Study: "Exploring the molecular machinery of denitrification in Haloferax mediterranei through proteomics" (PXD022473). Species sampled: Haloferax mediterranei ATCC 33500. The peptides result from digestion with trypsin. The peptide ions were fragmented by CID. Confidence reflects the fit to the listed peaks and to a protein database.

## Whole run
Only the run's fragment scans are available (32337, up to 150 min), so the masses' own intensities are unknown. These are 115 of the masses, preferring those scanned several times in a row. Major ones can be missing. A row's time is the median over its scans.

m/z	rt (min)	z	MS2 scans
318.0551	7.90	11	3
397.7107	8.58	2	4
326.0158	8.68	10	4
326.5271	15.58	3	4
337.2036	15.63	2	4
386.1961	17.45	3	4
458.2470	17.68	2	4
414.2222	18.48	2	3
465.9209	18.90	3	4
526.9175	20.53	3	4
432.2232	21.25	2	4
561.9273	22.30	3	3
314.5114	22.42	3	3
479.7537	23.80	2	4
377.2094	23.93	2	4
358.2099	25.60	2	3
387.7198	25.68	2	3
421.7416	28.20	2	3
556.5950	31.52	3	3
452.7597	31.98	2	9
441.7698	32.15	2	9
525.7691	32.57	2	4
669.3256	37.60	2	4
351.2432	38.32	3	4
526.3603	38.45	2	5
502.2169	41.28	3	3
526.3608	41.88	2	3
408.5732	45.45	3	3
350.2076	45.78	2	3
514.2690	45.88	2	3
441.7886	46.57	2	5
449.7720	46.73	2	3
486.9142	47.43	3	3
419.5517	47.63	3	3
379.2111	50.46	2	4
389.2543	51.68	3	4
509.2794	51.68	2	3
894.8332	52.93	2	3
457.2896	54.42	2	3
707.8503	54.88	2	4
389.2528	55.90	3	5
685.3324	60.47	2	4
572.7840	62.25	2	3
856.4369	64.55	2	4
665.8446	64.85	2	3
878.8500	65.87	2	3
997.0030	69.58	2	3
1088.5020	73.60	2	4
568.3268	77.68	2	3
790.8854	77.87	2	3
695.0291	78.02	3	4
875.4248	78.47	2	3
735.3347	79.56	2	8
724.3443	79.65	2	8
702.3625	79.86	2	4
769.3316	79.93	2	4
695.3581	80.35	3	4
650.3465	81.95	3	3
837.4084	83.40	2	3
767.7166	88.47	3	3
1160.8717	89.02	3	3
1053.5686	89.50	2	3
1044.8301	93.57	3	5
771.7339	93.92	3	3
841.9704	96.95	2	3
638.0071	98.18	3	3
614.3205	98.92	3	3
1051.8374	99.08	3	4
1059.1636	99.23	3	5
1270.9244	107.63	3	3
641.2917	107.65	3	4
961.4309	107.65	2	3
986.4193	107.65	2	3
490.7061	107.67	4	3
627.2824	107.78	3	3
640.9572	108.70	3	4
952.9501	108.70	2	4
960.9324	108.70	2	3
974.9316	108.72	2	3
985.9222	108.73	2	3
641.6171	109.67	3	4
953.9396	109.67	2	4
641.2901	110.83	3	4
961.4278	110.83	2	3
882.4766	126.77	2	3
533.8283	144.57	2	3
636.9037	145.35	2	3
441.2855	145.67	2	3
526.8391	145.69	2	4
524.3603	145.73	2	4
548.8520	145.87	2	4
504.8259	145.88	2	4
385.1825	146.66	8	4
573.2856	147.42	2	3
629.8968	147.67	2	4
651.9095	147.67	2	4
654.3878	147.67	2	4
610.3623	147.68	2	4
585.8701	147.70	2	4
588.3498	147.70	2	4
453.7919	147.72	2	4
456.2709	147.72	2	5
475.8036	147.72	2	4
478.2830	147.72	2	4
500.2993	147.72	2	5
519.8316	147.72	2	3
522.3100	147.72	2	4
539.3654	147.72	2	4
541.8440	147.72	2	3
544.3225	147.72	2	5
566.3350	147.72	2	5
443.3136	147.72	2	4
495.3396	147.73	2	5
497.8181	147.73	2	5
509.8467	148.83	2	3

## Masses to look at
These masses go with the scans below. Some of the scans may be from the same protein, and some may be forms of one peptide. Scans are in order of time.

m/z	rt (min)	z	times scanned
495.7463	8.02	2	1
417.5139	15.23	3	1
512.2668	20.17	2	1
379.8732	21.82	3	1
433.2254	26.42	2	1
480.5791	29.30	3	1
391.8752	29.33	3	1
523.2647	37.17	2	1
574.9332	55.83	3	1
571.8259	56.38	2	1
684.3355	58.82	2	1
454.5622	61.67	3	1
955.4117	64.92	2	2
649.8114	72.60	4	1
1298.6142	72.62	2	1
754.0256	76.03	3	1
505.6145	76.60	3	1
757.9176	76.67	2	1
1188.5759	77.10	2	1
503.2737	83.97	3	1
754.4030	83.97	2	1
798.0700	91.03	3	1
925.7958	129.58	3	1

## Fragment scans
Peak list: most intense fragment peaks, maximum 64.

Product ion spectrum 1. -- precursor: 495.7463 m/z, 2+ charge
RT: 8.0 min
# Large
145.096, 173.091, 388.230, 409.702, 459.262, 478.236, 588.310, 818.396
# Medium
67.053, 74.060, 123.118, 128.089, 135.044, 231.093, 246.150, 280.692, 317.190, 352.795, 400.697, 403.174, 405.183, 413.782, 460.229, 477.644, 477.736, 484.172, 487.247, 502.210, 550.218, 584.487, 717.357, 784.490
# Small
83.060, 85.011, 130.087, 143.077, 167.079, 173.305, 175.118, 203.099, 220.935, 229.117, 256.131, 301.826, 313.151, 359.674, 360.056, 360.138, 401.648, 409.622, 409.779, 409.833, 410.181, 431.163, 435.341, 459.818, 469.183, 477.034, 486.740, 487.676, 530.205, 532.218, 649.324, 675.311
Fragment matches: 175.118: y(1); 246.150: y(2); 317.190: y(3); 388.230: y(4); 459.262: y(5); 588.310: y(6); 717.357: y(7); 818.396: y(8); 409.702: y(8)²⁺; 460.229: y(9)²⁺; 173.091: b(2); 403.174: b(4); 532.218: b(5); 400.697: y(8)-H2O²⁺; 256.131: b(3)-H2O; 145.096: a(2); 486.740: parent-H2O²⁺; 360.138: int(TEE); 74.060: immonium T
Best candidate: ATTEEAAAAR
Reliability: 99%
Protein: ABC transporter substrate-binding protein (dppA, I3R0P6)

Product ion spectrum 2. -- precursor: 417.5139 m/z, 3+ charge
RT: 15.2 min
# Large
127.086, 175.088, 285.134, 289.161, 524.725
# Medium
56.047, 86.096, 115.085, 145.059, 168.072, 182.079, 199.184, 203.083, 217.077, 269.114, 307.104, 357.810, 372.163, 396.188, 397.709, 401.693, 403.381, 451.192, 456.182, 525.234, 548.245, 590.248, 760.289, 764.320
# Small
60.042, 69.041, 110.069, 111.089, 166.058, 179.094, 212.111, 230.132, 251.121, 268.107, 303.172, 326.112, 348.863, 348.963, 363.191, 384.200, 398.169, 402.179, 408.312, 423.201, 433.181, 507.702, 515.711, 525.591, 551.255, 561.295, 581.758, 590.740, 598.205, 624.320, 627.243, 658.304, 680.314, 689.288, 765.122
Fragment matches: 289.161: y(2); 548.245: y(5); 764.320: y(7); 451.192: y(8)²⁺; 524.725: y(9)²⁺; 590.248: y(10)²⁺; 203.083: b(2); 515.711: y(9)-H2O²⁺; 175.088: a(2); 110.069: immonium H
Best candidate: AMFHSEGSDNR
Reliability: 99%
Protein: Twin-arginine translocation signal domain-containing protein (E6P09_18190, A0A4P8P8J8)

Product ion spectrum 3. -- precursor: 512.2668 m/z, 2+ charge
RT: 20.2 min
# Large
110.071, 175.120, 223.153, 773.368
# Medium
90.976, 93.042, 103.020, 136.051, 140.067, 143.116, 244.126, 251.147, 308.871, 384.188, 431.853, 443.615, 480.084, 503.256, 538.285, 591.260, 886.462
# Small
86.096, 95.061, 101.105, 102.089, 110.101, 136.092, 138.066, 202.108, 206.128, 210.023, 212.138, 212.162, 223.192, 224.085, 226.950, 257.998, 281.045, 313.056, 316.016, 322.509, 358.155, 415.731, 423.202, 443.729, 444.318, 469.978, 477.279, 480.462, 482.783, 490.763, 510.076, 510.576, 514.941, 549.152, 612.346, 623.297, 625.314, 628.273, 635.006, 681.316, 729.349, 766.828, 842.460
Fragment matches: 175.120: y(1); 773.368: y(7); 886.462: y(8); 443.729: y(8)²⁺; 251.147: b(2); 423.202: b(4); 384.188: y(3)-NH3; 223.153: a(2); 503.256: parent-H2O²⁺; 86.096: immonium L/I; 110.071: immonium H
Best candidate: HLGDVTPER
Reliability: 95%
Protein: DNA-directed RNA polymerase subunit Rpo7 (rpoE1, I3R623)

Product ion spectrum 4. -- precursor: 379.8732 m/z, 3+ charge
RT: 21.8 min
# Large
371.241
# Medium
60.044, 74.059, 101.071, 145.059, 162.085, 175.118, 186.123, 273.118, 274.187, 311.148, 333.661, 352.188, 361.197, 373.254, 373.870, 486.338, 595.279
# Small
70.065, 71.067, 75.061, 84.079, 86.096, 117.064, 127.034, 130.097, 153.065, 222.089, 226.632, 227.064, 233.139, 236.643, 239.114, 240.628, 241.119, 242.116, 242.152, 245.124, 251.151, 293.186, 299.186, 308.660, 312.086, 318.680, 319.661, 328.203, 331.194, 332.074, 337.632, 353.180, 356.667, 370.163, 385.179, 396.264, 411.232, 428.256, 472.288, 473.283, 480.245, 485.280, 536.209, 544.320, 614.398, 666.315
Fragment matches: 175.118: y(1); 274.187: y(2); 371.241: y(3); 186.123: y(3)²⁺; 472.288: y(4); 236.643: y(4)²⁺; 239.114: b(2); 480.245: b(4); 240.628: b(4)²⁺; 595.279: b(5); 666.315: b(6); 333.661: b(6)²⁺; 74.059: a(1); 373.870: parent-H2O³⁺; 70.065: immonium P; 86.096: immonium L/I; 101.071: immonium Q
Best candidate: THLQDATPVR
Reliability: 99%
Protein: Fumarate hydratase class II (fumC, M0IS94)

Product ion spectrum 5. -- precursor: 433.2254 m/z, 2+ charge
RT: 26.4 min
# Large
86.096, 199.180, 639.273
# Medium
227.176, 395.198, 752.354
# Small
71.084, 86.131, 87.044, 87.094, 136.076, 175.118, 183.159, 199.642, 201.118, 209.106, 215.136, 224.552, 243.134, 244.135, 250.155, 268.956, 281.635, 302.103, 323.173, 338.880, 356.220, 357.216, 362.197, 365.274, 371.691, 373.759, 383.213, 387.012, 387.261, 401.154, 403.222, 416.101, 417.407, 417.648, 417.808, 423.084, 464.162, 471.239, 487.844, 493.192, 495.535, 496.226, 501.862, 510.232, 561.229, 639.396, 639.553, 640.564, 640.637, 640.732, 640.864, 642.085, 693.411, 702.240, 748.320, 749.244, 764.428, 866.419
Fragment matches: 175.118: y(1); 395.198: y(3); 510.232: y(4); 639.273: y(5); 752.354: y(6); 227.176: b(2); 356.220: b(3); 471.239: b(4); 199.180: a(2); 215.136: int(IE-CO); 243.134: int(IE); 86.096: immonium L/I; 136.076: immonium Y
Best candidate: LIEDGYR
Reliability: 98%
Protein: Twin-arginine translocation signal domain-containing protein (E6P09_18190, A0A4P8P8J8)

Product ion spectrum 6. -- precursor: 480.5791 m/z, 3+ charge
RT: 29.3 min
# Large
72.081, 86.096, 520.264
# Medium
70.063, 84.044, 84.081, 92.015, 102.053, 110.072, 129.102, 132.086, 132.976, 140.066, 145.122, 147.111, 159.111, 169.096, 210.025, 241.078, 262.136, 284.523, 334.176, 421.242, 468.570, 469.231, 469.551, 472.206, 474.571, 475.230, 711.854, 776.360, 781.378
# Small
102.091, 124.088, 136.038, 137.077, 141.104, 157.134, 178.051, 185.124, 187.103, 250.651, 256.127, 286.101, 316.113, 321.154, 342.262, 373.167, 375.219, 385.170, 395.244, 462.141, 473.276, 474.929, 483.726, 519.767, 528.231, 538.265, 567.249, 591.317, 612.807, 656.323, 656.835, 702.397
Fragment matches: 147.111: y(1); 262.136: y(2); 375.219: y(3); 781.378: y(7); 612.807: y(12)²⁺; 656.323: y(13)²⁺; 129.102: y(1)-H2O; 591.317: y(5)-H2O; 286.101: b(3)-NH3; 385.170: b(4)-NH3; 528.231: b(6)-H2O; 474.571: parent-H2O³⁺; 373.167: int(SGID); 70.063: immonium P; 72.081: immonium V; 84.044: immonium Q-NH3; 84.081: immonium K-NH3; 86.096: immonium L/I; 110.072: immonium H
Best candidate: QSSVSGIDGHPIDK
Reliability: 90%
Protein: Twin-arginine translocation signal domain-containing protein (E6P09_18190, A0A4P8P8J8)

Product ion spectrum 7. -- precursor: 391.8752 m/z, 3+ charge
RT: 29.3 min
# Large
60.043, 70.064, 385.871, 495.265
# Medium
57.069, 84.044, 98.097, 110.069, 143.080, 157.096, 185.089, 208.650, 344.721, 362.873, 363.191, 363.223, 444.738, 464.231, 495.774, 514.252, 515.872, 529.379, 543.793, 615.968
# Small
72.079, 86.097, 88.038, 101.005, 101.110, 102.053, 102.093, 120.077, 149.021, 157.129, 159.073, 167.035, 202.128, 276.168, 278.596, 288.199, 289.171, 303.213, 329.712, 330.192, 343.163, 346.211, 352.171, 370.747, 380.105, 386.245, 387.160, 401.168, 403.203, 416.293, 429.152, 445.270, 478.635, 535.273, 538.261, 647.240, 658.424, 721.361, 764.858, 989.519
Fragment matches: 303.213: y(2); 416.293: y(3); 208.650: y(3)²⁺; 529.379: y(4); 658.424: y(5); 329.712: y(5)²⁺; 444.738: y(7)²⁺; 989.519: y(8); 495.265: y(8)²⁺; 543.793: y(9)²⁺; 185.089: b(2); 401.168: b(4); 514.252: b(9)²⁺; 535.273: y(9)-NH3²⁺; 60.043: a(1); 157.096: a(2); 385.871: parent-H2O³⁺; 70.064: immonium P; 84.044: immonium E-H2O; 86.097: immonium L/I; 88.038: immonium D
Best candidate: SPTDDELLRK
Reliability: 99%
Protein: Twin-arginine translocation signal domain-containing protein (E6P09_18190, A0A4P8P8J8)

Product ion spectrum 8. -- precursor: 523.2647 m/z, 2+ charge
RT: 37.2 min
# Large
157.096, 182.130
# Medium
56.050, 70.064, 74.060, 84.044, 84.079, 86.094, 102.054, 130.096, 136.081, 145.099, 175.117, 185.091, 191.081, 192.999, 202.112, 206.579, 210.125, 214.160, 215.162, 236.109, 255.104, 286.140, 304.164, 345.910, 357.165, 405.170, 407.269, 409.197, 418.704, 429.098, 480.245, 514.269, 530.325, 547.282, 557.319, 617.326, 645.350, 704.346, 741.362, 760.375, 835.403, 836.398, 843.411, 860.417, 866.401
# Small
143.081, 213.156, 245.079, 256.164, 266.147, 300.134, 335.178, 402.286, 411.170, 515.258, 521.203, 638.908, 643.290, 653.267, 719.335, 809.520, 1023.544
Fragment matches: 175.117: y(1); 530.325: y(4); 645.350: y(5); 760.375: y(6); 185.091: b(2); 286.140: b(3); 843.411: y(7)-H2O; 157.096: a(2); 70.064: immonium P; 74.060: immonium T; 84.044: immonium E-H2O; 86.094: immonium L/I; 102.054: immonium E
Best candidate: SPTDDELLR
Reliability: 70%
Protein: Twin-arginine translocation signal domain-containing protein (E6P09_18190, A0A4P8P8J8), if the peptide is right

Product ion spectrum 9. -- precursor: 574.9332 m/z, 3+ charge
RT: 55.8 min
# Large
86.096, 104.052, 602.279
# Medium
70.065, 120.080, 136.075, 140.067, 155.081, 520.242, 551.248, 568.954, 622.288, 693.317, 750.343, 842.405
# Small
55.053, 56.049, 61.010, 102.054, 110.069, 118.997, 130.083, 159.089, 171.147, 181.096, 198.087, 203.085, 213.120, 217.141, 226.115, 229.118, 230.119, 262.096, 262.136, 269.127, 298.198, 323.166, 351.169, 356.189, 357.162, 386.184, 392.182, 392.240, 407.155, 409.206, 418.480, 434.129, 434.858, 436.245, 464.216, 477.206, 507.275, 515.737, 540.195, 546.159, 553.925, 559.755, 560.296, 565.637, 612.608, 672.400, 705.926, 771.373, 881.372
Fragment matches: 262.136: y(2); 464.216: y(4); 551.248: y(5); 622.288: y(6); 693.317: y(7); 750.343: y(8); 881.372: y(9); 602.279: y(13)²⁺; 229.118: b(2); 392.182: b(3); 520.242: b(4); 771.373: b(7); 842.405: b(8); 155.081: int(PG); 203.085: int(AM); 357.162: int(PGAM); 407.155: int(DYQ); 70.065: immonium P; 86.096: immonium L/I; 104.052: immonium M; 136.075: immonium Y
Best candidate: IDYQPPGAMGAASAMDK
Reliability: 99%
Protein: ABC transporter substrate-binding protein (dppA, I3R0P6)

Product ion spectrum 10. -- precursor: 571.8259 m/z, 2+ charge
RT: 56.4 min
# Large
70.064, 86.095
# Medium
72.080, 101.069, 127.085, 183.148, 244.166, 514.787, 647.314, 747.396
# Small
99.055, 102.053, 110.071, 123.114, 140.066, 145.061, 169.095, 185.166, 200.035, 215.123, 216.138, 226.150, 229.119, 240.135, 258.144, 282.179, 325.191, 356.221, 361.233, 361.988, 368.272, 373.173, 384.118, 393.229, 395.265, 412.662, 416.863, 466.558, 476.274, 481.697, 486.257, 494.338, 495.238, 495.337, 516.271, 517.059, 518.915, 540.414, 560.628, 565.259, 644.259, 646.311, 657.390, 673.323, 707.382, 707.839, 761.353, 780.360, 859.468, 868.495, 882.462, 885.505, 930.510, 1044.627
Fragment matches: 244.166: y(2); 657.390: y(6); 885.505: y(8); 145.061: b(2); 258.144: b(3); 373.173: b(4); 486.257: b(5); 240.135: b(3)-H2O; 882.462: b(9)-NH3; 70.064: immonium P; 86.095: immonium L/I
Best candidate: GSIDIAQTIPK
Reliability: 99%
Protein: Twin-arginine translocation signal domain-containing protein (E6P09_18190, A0A4P8P8J8)

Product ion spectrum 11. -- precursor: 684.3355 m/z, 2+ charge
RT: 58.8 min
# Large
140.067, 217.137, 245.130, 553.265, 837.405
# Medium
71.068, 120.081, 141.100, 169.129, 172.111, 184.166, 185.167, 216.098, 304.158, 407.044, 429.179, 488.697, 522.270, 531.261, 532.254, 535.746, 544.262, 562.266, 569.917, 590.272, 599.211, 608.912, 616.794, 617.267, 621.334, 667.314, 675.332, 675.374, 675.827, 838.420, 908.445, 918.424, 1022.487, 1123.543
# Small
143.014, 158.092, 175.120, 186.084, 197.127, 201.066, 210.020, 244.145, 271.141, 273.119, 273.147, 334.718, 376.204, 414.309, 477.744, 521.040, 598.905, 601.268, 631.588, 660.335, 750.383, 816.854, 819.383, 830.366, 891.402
Fragment matches: 175.120: y(1); 304.158: y(2); 522.270: y(4); 621.334: y(5); 750.383: y(6); 837.405: y(7); 908.445: y(8); 1022.487: y(9); 1123.543: y(10); 562.266: y(10)²⁺; 245.130: b(2); 531.261: b(5); 158.092: y(1)-NH3; 553.265: y(10)-H2O²⁺; 601.268: b(6)-NH3; 217.137: a(2); 675.332: parent-H2O²⁺; 675.827: parent-NH3²⁺; 216.098: int(TN); 273.119: int(NAS); 120.081: immonium F
Best candidate: MLTNASEVFAER
Reliability: 99%
Protein: Fumarate hydratase class II (fumC, M0IS94)

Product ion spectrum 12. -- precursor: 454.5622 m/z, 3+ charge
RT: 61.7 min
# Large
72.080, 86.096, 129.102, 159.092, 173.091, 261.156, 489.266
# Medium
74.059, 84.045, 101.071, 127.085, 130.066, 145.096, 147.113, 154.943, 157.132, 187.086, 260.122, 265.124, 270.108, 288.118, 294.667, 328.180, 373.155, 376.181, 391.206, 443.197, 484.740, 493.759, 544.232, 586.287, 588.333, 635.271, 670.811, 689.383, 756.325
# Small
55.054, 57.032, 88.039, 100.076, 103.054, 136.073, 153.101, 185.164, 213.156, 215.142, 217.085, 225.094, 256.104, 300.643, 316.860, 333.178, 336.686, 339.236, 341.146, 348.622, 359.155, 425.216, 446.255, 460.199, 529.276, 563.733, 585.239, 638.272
Fragment matches: 147.113: y(1); 74.059: y(1)²⁺; 261.156: y(2); 376.181: y(3); 489.266: y(4); 588.333: y(5); 294.667: y(5)²⁺; 689.383: y(6); 173.091: b(2); 288.118: b(3); 359.155: b(4); 129.102: y(1)-H2O; 336.686: y(6)-NH3²⁺; 493.759: y(8)-NH3²⁺; 529.276: y(9)-NH3²⁺; 586.287: y(10)-H2O²⁺; 270.108: b(3)-H2O; 341.146: b(4)-H2O; 756.325: b(7)-H2O; 145.096: a(2); 260.122: a(3); 72.080: immonium V; 84.045: immonium Q-NH3; 86.096: immonium L/I; 88.039: immonium D; 101.071: immonium Q; 159.092: immonium W
Best candidate: ATDAWQTVLDNK
Reliability: 99%
Protein: ABC transporter substrate-binding protein (dppA, I3R0P6)

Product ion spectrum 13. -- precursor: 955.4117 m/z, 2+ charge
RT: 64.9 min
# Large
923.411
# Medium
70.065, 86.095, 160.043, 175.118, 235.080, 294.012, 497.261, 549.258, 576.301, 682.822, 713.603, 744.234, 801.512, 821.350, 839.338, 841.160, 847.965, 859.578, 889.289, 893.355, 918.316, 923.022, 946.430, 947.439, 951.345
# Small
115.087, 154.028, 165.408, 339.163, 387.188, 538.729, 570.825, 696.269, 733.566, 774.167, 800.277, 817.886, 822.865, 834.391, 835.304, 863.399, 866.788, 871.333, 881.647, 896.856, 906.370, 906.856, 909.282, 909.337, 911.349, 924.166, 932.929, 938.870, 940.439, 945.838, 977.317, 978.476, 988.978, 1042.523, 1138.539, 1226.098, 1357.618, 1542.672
Fragment matches: -
Best candidate: no confident match

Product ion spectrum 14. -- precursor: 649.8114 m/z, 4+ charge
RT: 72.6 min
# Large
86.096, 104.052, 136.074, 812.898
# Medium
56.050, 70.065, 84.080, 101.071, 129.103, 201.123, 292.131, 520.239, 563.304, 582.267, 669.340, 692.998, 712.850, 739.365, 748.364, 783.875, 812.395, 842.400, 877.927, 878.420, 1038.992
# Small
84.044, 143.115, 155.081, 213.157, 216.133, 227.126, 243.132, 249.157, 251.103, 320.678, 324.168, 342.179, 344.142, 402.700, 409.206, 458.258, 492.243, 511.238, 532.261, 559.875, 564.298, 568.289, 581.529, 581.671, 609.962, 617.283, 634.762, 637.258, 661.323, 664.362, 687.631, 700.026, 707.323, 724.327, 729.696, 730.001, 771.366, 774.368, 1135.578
Compared with scan 9, the neutral mass is about 873.44 Da heavier. Recurring here: that scan's b(4), b(7) and b(8). Moved by the same mass, divided by the ion's charge: scan 9's y(2) to 1135.578 (y(10) here), y(13)²⁺ to 1038.992 (y(21)²⁺ here).
Fragment matches: 563.304: y(5); 664.362: y(6); 1135.578: y(10); 568.289: y(10)²⁺; 669.340: y(12)²⁺; 712.850: y(13)²⁺; 748.364: y(14)²⁺; 783.875: y(15)²⁺; 812.395: y(16)²⁺; 877.927: y(17)²⁺; 1038.992: y(21)²⁺; 692.998: y(21)³⁺; 520.239: b(4); 617.283: b(5); 771.366: b(7); 842.400: b(8); 129.103: y(1)-H2O; 216.133: y(2)-H2O; 324.168: y(6)-NH3²⁺; 739.365: y(14)-H2O²⁺; 201.123: a(2); 492.243: a(4); 155.081: int(PG); 458.258: int(KDIT); 70.065: immonium P; 84.044: immonium E-H2O; 84.080: immonium K-NH3; 86.096: immonium L/I; 101.071: immonium Q; 104.052: immonium M; 136.074: immonium Y
Best candidate: IDYQPPGAMGAASAMDKDITLSESK
Reliability: 99%
Protein: ABC transporter substrate-binding protein (dppA, I3R0P6)

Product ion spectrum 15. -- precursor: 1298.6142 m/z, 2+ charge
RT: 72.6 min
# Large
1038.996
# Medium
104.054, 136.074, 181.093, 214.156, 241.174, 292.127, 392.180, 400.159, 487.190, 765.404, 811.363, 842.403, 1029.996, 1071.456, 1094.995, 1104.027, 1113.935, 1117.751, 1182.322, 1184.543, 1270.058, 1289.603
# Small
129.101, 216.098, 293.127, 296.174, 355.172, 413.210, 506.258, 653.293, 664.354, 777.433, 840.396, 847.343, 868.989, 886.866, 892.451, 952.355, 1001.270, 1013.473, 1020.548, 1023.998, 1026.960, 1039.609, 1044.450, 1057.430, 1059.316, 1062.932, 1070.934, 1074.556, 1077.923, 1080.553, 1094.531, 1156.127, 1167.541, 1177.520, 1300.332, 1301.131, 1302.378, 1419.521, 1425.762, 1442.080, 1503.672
Same neutral mass as scan 14, at another charge and at about the same time. The peaks in common include scan 14's b(8), y(6) and y(21)²⁺.
Fragment matches: 664.354: y(6); 777.433: y(7); 892.451: y(8); 1020.548: y(9); 1038.996: y(21)²⁺; 1184.543: y(23)²⁺; 392.180: b(3); 842.403: b(8); 129.101: y(1)-H2O; 1029.996: y(21)-H2O²⁺; 1094.531: y(22)-NH3²⁺; 1289.603: parent-H2O²⁺; 104.054: immonium M; 136.074: immonium Y
Best candidate: IDYQPPGAMGAASAMDKDITLSESK
Reliability: 90%
Protein: ABC transporter substrate-binding protein (dppA, I3R0P6)

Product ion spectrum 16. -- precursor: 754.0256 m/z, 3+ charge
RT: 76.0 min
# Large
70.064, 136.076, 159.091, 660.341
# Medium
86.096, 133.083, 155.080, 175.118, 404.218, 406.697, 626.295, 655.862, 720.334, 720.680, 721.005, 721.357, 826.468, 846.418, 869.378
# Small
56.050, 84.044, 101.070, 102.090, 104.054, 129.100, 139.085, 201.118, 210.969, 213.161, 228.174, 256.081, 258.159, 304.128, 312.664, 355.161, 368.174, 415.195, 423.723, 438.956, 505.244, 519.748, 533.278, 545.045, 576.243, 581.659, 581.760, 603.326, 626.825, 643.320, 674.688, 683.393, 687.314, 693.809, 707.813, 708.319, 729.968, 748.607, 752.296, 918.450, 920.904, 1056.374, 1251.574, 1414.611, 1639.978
Fragment matches: 175.118: y(1); 404.218: y(3); 603.326: y(5); 660.341: y(6); 846.418: y(7); 505.244: y(8)²⁺; 869.378: b(8); 1251.574: b(12); 626.295: b(12)²⁺; 1414.611: b(13); 707.813: b(13)²⁺; 643.320: y(6)-NH3; 415.195: y(7)-NH3²⁺; 355.161: b(4)-H2O; 752.296: b(7)-H2O; 581.760: b(11)-H2O²⁺; 368.174: int(MHV); 70.064: immonium P; 84.044: immonium E-H2O; 86.096: immonium L/I; 101.070: immonium Q; 104.054: immonium M; 136.076: immonium Y; 159.091: immonium W; 708.319: b(13)²⁺+i
Best candidate: DSLGEMHVPVDAYWGAQTQR
Reliability: 90%
Protein: Fumarate hydratase class II (fumC, M0IS94)

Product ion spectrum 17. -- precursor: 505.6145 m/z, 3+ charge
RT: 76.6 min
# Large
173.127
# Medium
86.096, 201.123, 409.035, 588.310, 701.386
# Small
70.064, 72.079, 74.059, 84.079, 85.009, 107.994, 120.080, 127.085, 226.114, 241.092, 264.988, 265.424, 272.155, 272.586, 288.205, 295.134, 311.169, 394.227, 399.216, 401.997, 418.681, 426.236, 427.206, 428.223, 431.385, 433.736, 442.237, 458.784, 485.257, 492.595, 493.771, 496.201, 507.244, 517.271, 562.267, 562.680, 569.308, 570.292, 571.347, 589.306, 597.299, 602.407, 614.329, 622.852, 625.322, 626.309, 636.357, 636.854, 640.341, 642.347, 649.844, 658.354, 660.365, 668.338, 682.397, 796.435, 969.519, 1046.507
Fragment matches: 288.205: y(2); 517.271: y(4); 588.310: y(5); 701.386: y(6); 493.771: y(8)²⁺; 201.123: b(2); 272.155: b(3); 614.329: b(12)²⁺; 570.292: y(5)-H2O; 969.519: y(8)-NH3; 485.257: y(8)-NH3²⁺; 311.169: b(4)-H2O; 625.322: b(7)-H2O; 626.309: b(7)-NH3; 796.435: b(8)-H2O; 399.216: b(8)-NH3²⁺; 74.059: a(1); 173.127: a(2); 72.079: immonium V; 86.096: immonium L/I
Best candidate: TVAGSLNK(carb)IANDLR
Reliability: 90%
Protein: Fumarate hydratase class II (fumC, M0IS94)

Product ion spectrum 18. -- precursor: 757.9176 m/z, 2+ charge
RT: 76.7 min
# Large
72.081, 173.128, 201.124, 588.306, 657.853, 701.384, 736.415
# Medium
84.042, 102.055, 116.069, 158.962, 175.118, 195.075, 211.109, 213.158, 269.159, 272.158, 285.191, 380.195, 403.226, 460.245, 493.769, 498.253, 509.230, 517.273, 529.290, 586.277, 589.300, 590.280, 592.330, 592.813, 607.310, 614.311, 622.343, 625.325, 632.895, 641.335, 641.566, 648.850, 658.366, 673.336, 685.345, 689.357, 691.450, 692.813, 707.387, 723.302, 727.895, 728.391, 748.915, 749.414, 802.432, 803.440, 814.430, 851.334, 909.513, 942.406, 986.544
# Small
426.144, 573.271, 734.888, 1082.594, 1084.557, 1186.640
Fragment matches: 175.118: y(1); 403.226: y(3); 517.273: y(4); 588.306: y(5); 701.384: y(6); 986.544: y(8); 493.769: y(8)²⁺; 1186.640: y(10); 622.343: y(11)²⁺; 657.853: y(12)²⁺; 707.387: y(13)²⁺; 201.124: b(2); 272.158: b(3); 529.290: b(6); 814.430: b(8); 614.311: b(12)²⁺; 1082.594: y(9)-NH3; 648.850: y(12)-H2O²⁺; 625.325: b(7)-H2O; 909.513: b(9)-H2O; 173.128: a(2); 748.915: parent-H2O²⁺; 749.414: parent-NH3²⁺; 285.191: int(K(carb)I); 72.081: immonium V
Best candidate: TVAGSLNK(carb)IANDLR
Reliability: 35%
Protein: Fumarate hydratase class II (fumC, M0IS94), if the peptide is right

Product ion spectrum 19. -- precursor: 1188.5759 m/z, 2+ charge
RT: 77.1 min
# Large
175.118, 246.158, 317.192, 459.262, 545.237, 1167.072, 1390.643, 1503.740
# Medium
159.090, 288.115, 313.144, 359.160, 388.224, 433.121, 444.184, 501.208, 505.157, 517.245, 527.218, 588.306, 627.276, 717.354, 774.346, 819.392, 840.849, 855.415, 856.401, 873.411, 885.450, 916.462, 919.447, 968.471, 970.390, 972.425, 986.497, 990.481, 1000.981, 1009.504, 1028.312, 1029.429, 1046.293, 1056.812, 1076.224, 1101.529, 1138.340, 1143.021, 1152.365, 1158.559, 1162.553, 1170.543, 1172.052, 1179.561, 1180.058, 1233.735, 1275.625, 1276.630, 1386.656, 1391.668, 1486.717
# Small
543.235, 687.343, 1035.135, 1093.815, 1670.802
Compared with scan 12, this peptide measures about 1014.47 Da heavier. The peaks in common include that scan's b(3) and b(4). Moved by the same mass: scan 12's y(2) to 1275.625 (y(12) here), y(3) to 1390.643 (y(13) here), y(4) to 1503.740 (y(14) here).
Fragment matches: 175.118: y(1); 246.158: y(2); 317.192: y(3); 388.224: y(4); 459.262: y(5); 588.306: y(6); 717.354: y(7); 919.447: y(9); 990.481: y(10); 1275.625: y(12); 1390.643: y(13); 1503.740: y(14); 916.462: y(17)²⁺; 1009.504: y(18)²⁺; 288.115: b(3); 359.160: b(4); 545.237: b(5); 774.346: b(7); 873.411: b(8); 986.497: b(9); 1101.529: b(10); 1386.656: b(12); 1486.717: y(14)-NH3; 1000.981: y(18)-NH3²⁺; 527.218: b(5)-H2O; 855.415: b(8)-H2O; 856.401: b(8)-NH3; 968.471: b(9)-H2O; 1179.561: parent-H2O²⁺; 1180.058: parent-NH3²⁺; 501.208: int(DAWQ); 159.090: immonium W
Best candidate: ATDAWQTVLDNK(carb)ATTEEAAAAR
Reliability: 85%
Protein: ABC transporter substrate-binding protein (dppA, I3R0P6)

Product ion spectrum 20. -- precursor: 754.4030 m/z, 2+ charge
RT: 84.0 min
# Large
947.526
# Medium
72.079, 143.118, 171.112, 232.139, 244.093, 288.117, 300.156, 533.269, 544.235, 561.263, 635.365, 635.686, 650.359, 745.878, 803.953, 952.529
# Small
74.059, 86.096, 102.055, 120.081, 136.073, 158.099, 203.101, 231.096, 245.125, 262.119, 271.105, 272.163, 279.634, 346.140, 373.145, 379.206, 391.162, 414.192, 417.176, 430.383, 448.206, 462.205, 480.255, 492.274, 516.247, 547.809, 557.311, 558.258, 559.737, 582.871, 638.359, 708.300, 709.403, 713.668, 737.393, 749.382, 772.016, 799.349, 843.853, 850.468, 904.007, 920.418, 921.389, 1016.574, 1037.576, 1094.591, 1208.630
Fragment matches: 232.139: y(2); 379.206: y(3); 480.255: y(4); 650.359: y(6); 737.393: y(7); 850.468: y(8); 947.526: y(9); 1094.591: y(10); 547.809: y(10)²⁺; 1208.630: y(11); 171.112: b(2); 300.156: b(3); 414.192: b(4); 561.263: b(5); 544.235: b(5)-NH3; 143.118: a(2); 272.163: a(3); 533.269: a(5); 745.878: parent-NH3²⁺; 244.093: int(EN); 245.125: int(FP); 262.119: int(NF); 373.145: int(ENF-H2O); 391.162: int(ENF); 72.079: immonium V; 74.059: immonium T; 86.096: immonium L/I; 102.055: immonium E; 120.081: immonium F
Best candidate: AVENFPISGITFGR
Reliability: 99%
Protein: Fumarate hydratase class II (fumC, M0IS94)

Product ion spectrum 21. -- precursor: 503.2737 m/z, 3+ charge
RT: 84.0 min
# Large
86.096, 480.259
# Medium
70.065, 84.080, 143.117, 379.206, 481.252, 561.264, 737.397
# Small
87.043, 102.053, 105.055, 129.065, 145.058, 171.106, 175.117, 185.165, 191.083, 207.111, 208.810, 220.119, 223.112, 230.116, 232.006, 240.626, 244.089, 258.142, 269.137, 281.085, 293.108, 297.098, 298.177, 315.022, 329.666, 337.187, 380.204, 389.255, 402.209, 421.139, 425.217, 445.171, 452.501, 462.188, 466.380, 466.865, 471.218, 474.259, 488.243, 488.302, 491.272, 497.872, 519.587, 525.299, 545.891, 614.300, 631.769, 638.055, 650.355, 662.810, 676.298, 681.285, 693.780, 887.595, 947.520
The same neutral mass as scan 20, at another charge and at about the same time. Shared peaks include scan 20's b(5), y(3), y(4), y(6), y(7) and y(9).
Fragment matches: 175.117: y(1); 379.206: y(3); 480.259: y(4); 240.626: y(4)²⁺; 650.355: y(6); 737.397: y(7); 947.520: y(9); 474.259: y(9)²⁺; 561.264: b(5); 143.117: a(2); 258.142: int(ISG); 70.065: immonium P; 86.096: immonium L/I; 102.053: immonium E
Best candidate: AVENFPISGITFGR
Reliability: 90%
Protein: Fumarate hydratase class II (fumC, M0IS94)

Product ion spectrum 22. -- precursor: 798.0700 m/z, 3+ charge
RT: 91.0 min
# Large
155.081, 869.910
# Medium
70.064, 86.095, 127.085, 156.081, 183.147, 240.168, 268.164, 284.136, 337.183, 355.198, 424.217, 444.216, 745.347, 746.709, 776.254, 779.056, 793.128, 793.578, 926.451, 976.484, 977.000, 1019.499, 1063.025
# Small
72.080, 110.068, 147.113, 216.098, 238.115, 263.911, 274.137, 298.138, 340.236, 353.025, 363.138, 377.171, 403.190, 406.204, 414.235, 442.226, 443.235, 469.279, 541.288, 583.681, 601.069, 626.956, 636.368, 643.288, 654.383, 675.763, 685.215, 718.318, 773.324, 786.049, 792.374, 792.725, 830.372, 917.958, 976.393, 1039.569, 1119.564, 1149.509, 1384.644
Fragment matches: 444.216: y(4); 403.190: y(7)²⁺; 643.288: y(11)²⁺; 1384.644: y(12); 869.910: y(15)²⁺; 926.451: y(16)²⁺; 1019.499: y(18)²⁺; 1063.025: y(19)²⁺; 1119.564: y(20)²⁺; 746.709: y(20)³⁺; 779.056: y(21)³⁺; 155.081: b(2); 268.164: b(3); 355.198: b(4); 442.226: b(5); 541.288: b(6); 654.383: b(7); 917.958: y(16)-NH3²⁺; 337.183: b(4)-H2O; 424.217: b(5)-H2O; 636.368: b(7)-H2O; 127.085: a(2); 240.168: a(3); 414.235: a(5); 274.137: int(SSV); 284.136: int(PW); 70.064: immonium P; 72.080: immonium V; 86.095: immonium L/I
Best candidate: GPISSVIPWAVHDDLPTYGPDR
Reliability: 90%
Protein: Twin-arginine translocation signal domain-containing protein (E6P09_18190, A0A4P8P8J8)

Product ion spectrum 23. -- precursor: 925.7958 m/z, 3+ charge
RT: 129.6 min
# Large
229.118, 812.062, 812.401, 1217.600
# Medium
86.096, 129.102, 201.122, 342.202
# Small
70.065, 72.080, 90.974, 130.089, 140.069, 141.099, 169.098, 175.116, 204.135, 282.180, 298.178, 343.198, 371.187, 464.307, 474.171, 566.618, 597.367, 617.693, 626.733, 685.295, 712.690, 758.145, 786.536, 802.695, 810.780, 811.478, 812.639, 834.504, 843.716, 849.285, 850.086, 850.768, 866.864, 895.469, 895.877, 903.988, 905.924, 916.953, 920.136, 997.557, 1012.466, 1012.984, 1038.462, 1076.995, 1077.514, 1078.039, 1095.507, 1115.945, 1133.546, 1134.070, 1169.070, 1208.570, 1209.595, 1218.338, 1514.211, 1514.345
Fragment matches: 1076.995: y(19)²⁺; 1133.546: y(20)²⁺; 1169.070: y(21)²⁺; 1217.600: y(22)²⁺; 812.062: y(22)³⁺; 229.118: b(2); 342.202: b(3); 129.102: y(1)-H2O; 201.122: a(2); 920.136: parent-NH3³⁺; 282.180: int(LPA); 70.065: immonium P; 72.080: immonium V; 86.096: immonium L/I; 812.401: y(22)³⁺+i
Best candidate: DLLPALETLAESLGDKEDEFDDIVK
Reliability: 60%
Protein: Fumarate hydratase class II (fumC, M0IS94), if the peptide is right

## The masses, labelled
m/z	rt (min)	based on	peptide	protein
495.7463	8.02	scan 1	ATTEEAAAAR	dppA
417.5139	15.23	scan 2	AMFHSEGSDNR	Twin-arginine translocation signal domain-containing protein (A0A4P8P8J8)
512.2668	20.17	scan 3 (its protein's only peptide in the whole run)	HLGDVTPER	rpoE1 (rests on one peptide)
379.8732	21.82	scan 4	THLQDATPVR	fumC
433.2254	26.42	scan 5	LIEDGYR	Twin-arginine translocation signal domain-containing protein (A0A4P8P8J8)
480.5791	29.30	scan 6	QSSVSGIDGHPIDK	Twin-arginine translocation signal domain-containing protein (A0A4P8P8J8)
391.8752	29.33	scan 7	SPTDDELLRK	Twin-arginine translocation signal domain-containing protein (A0A4P8P8J8)
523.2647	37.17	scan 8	SPTDDELLR (uncertain)	Twin-arginine translocation signal domain-containing protein (A0A4P8P8J8), if the peptide is right
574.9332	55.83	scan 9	IDYQPPGAMGAASAMDK	dppA
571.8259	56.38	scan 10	GSIDIAQTIPK	Twin-arginine translocation signal domain-containing protein (A0A4P8P8J8)
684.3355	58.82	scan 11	MLTNASEVFAER	fumC
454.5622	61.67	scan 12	ATDAWQTVLDNK	dppA
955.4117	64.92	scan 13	unassigned	-
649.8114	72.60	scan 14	IDYQPPGAMGAASAMDKDITLSESK	dppA
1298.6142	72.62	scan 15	IDYQPPGAMGAASAMDKDITLSESK	dppA
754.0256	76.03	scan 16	DSLGEMHVPVDAYWGAQTQR	fumC
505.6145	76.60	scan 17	TVAGSLNK(carb)IANDLR	fumC
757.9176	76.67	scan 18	TVAGSLNK(carb)IANDLR (only a guess)	fumC, if the peptide is right
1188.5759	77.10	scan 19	ATDAWQTVLDNK(carb)ATTEEAAAAR	dppA
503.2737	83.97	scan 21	AVENFPISGITFGR	fumC
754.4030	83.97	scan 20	AVENFPISGITFGR	fumC
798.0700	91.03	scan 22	GPISSVIPWAVHDDLPTYGPDR	Twin-arginine translocation signal domain-containing protein (A0A4P8P8J8)
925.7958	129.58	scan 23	DLLPALETLAESLGDKEDEFDDIVK (uncertain)	fumC, if the peptide is right

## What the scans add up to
- Scans 1, 9, 12, 14, 15 and 19: 5 peptides of ABC transporter substrate-binding protein (dppA, I3R0P6). These scans cover residues 537-558 and 591-615 of its 615 residues.
- Scans 2, 5, 6, 7, 10 and 22: 6 peptides of Twin-arginine translocation signal domain-containing protein (E6P09_18190, A0A4P8P8J8). These scans cover residues 231-241, 273-282, 307-328, 413-423, 443-449 and 486-499 of its 510 residues. Scan 8 may belong here too.
- Scans 4, 11, 16, 17, 20 and 21: 5 peptides of Fumarate hydratase class II (fumC, M0IS94). These scans cover residues 23-56, 200-209, 296-309 and 388-399 of its 481 residues. Scans 18 and 23 may belong here too.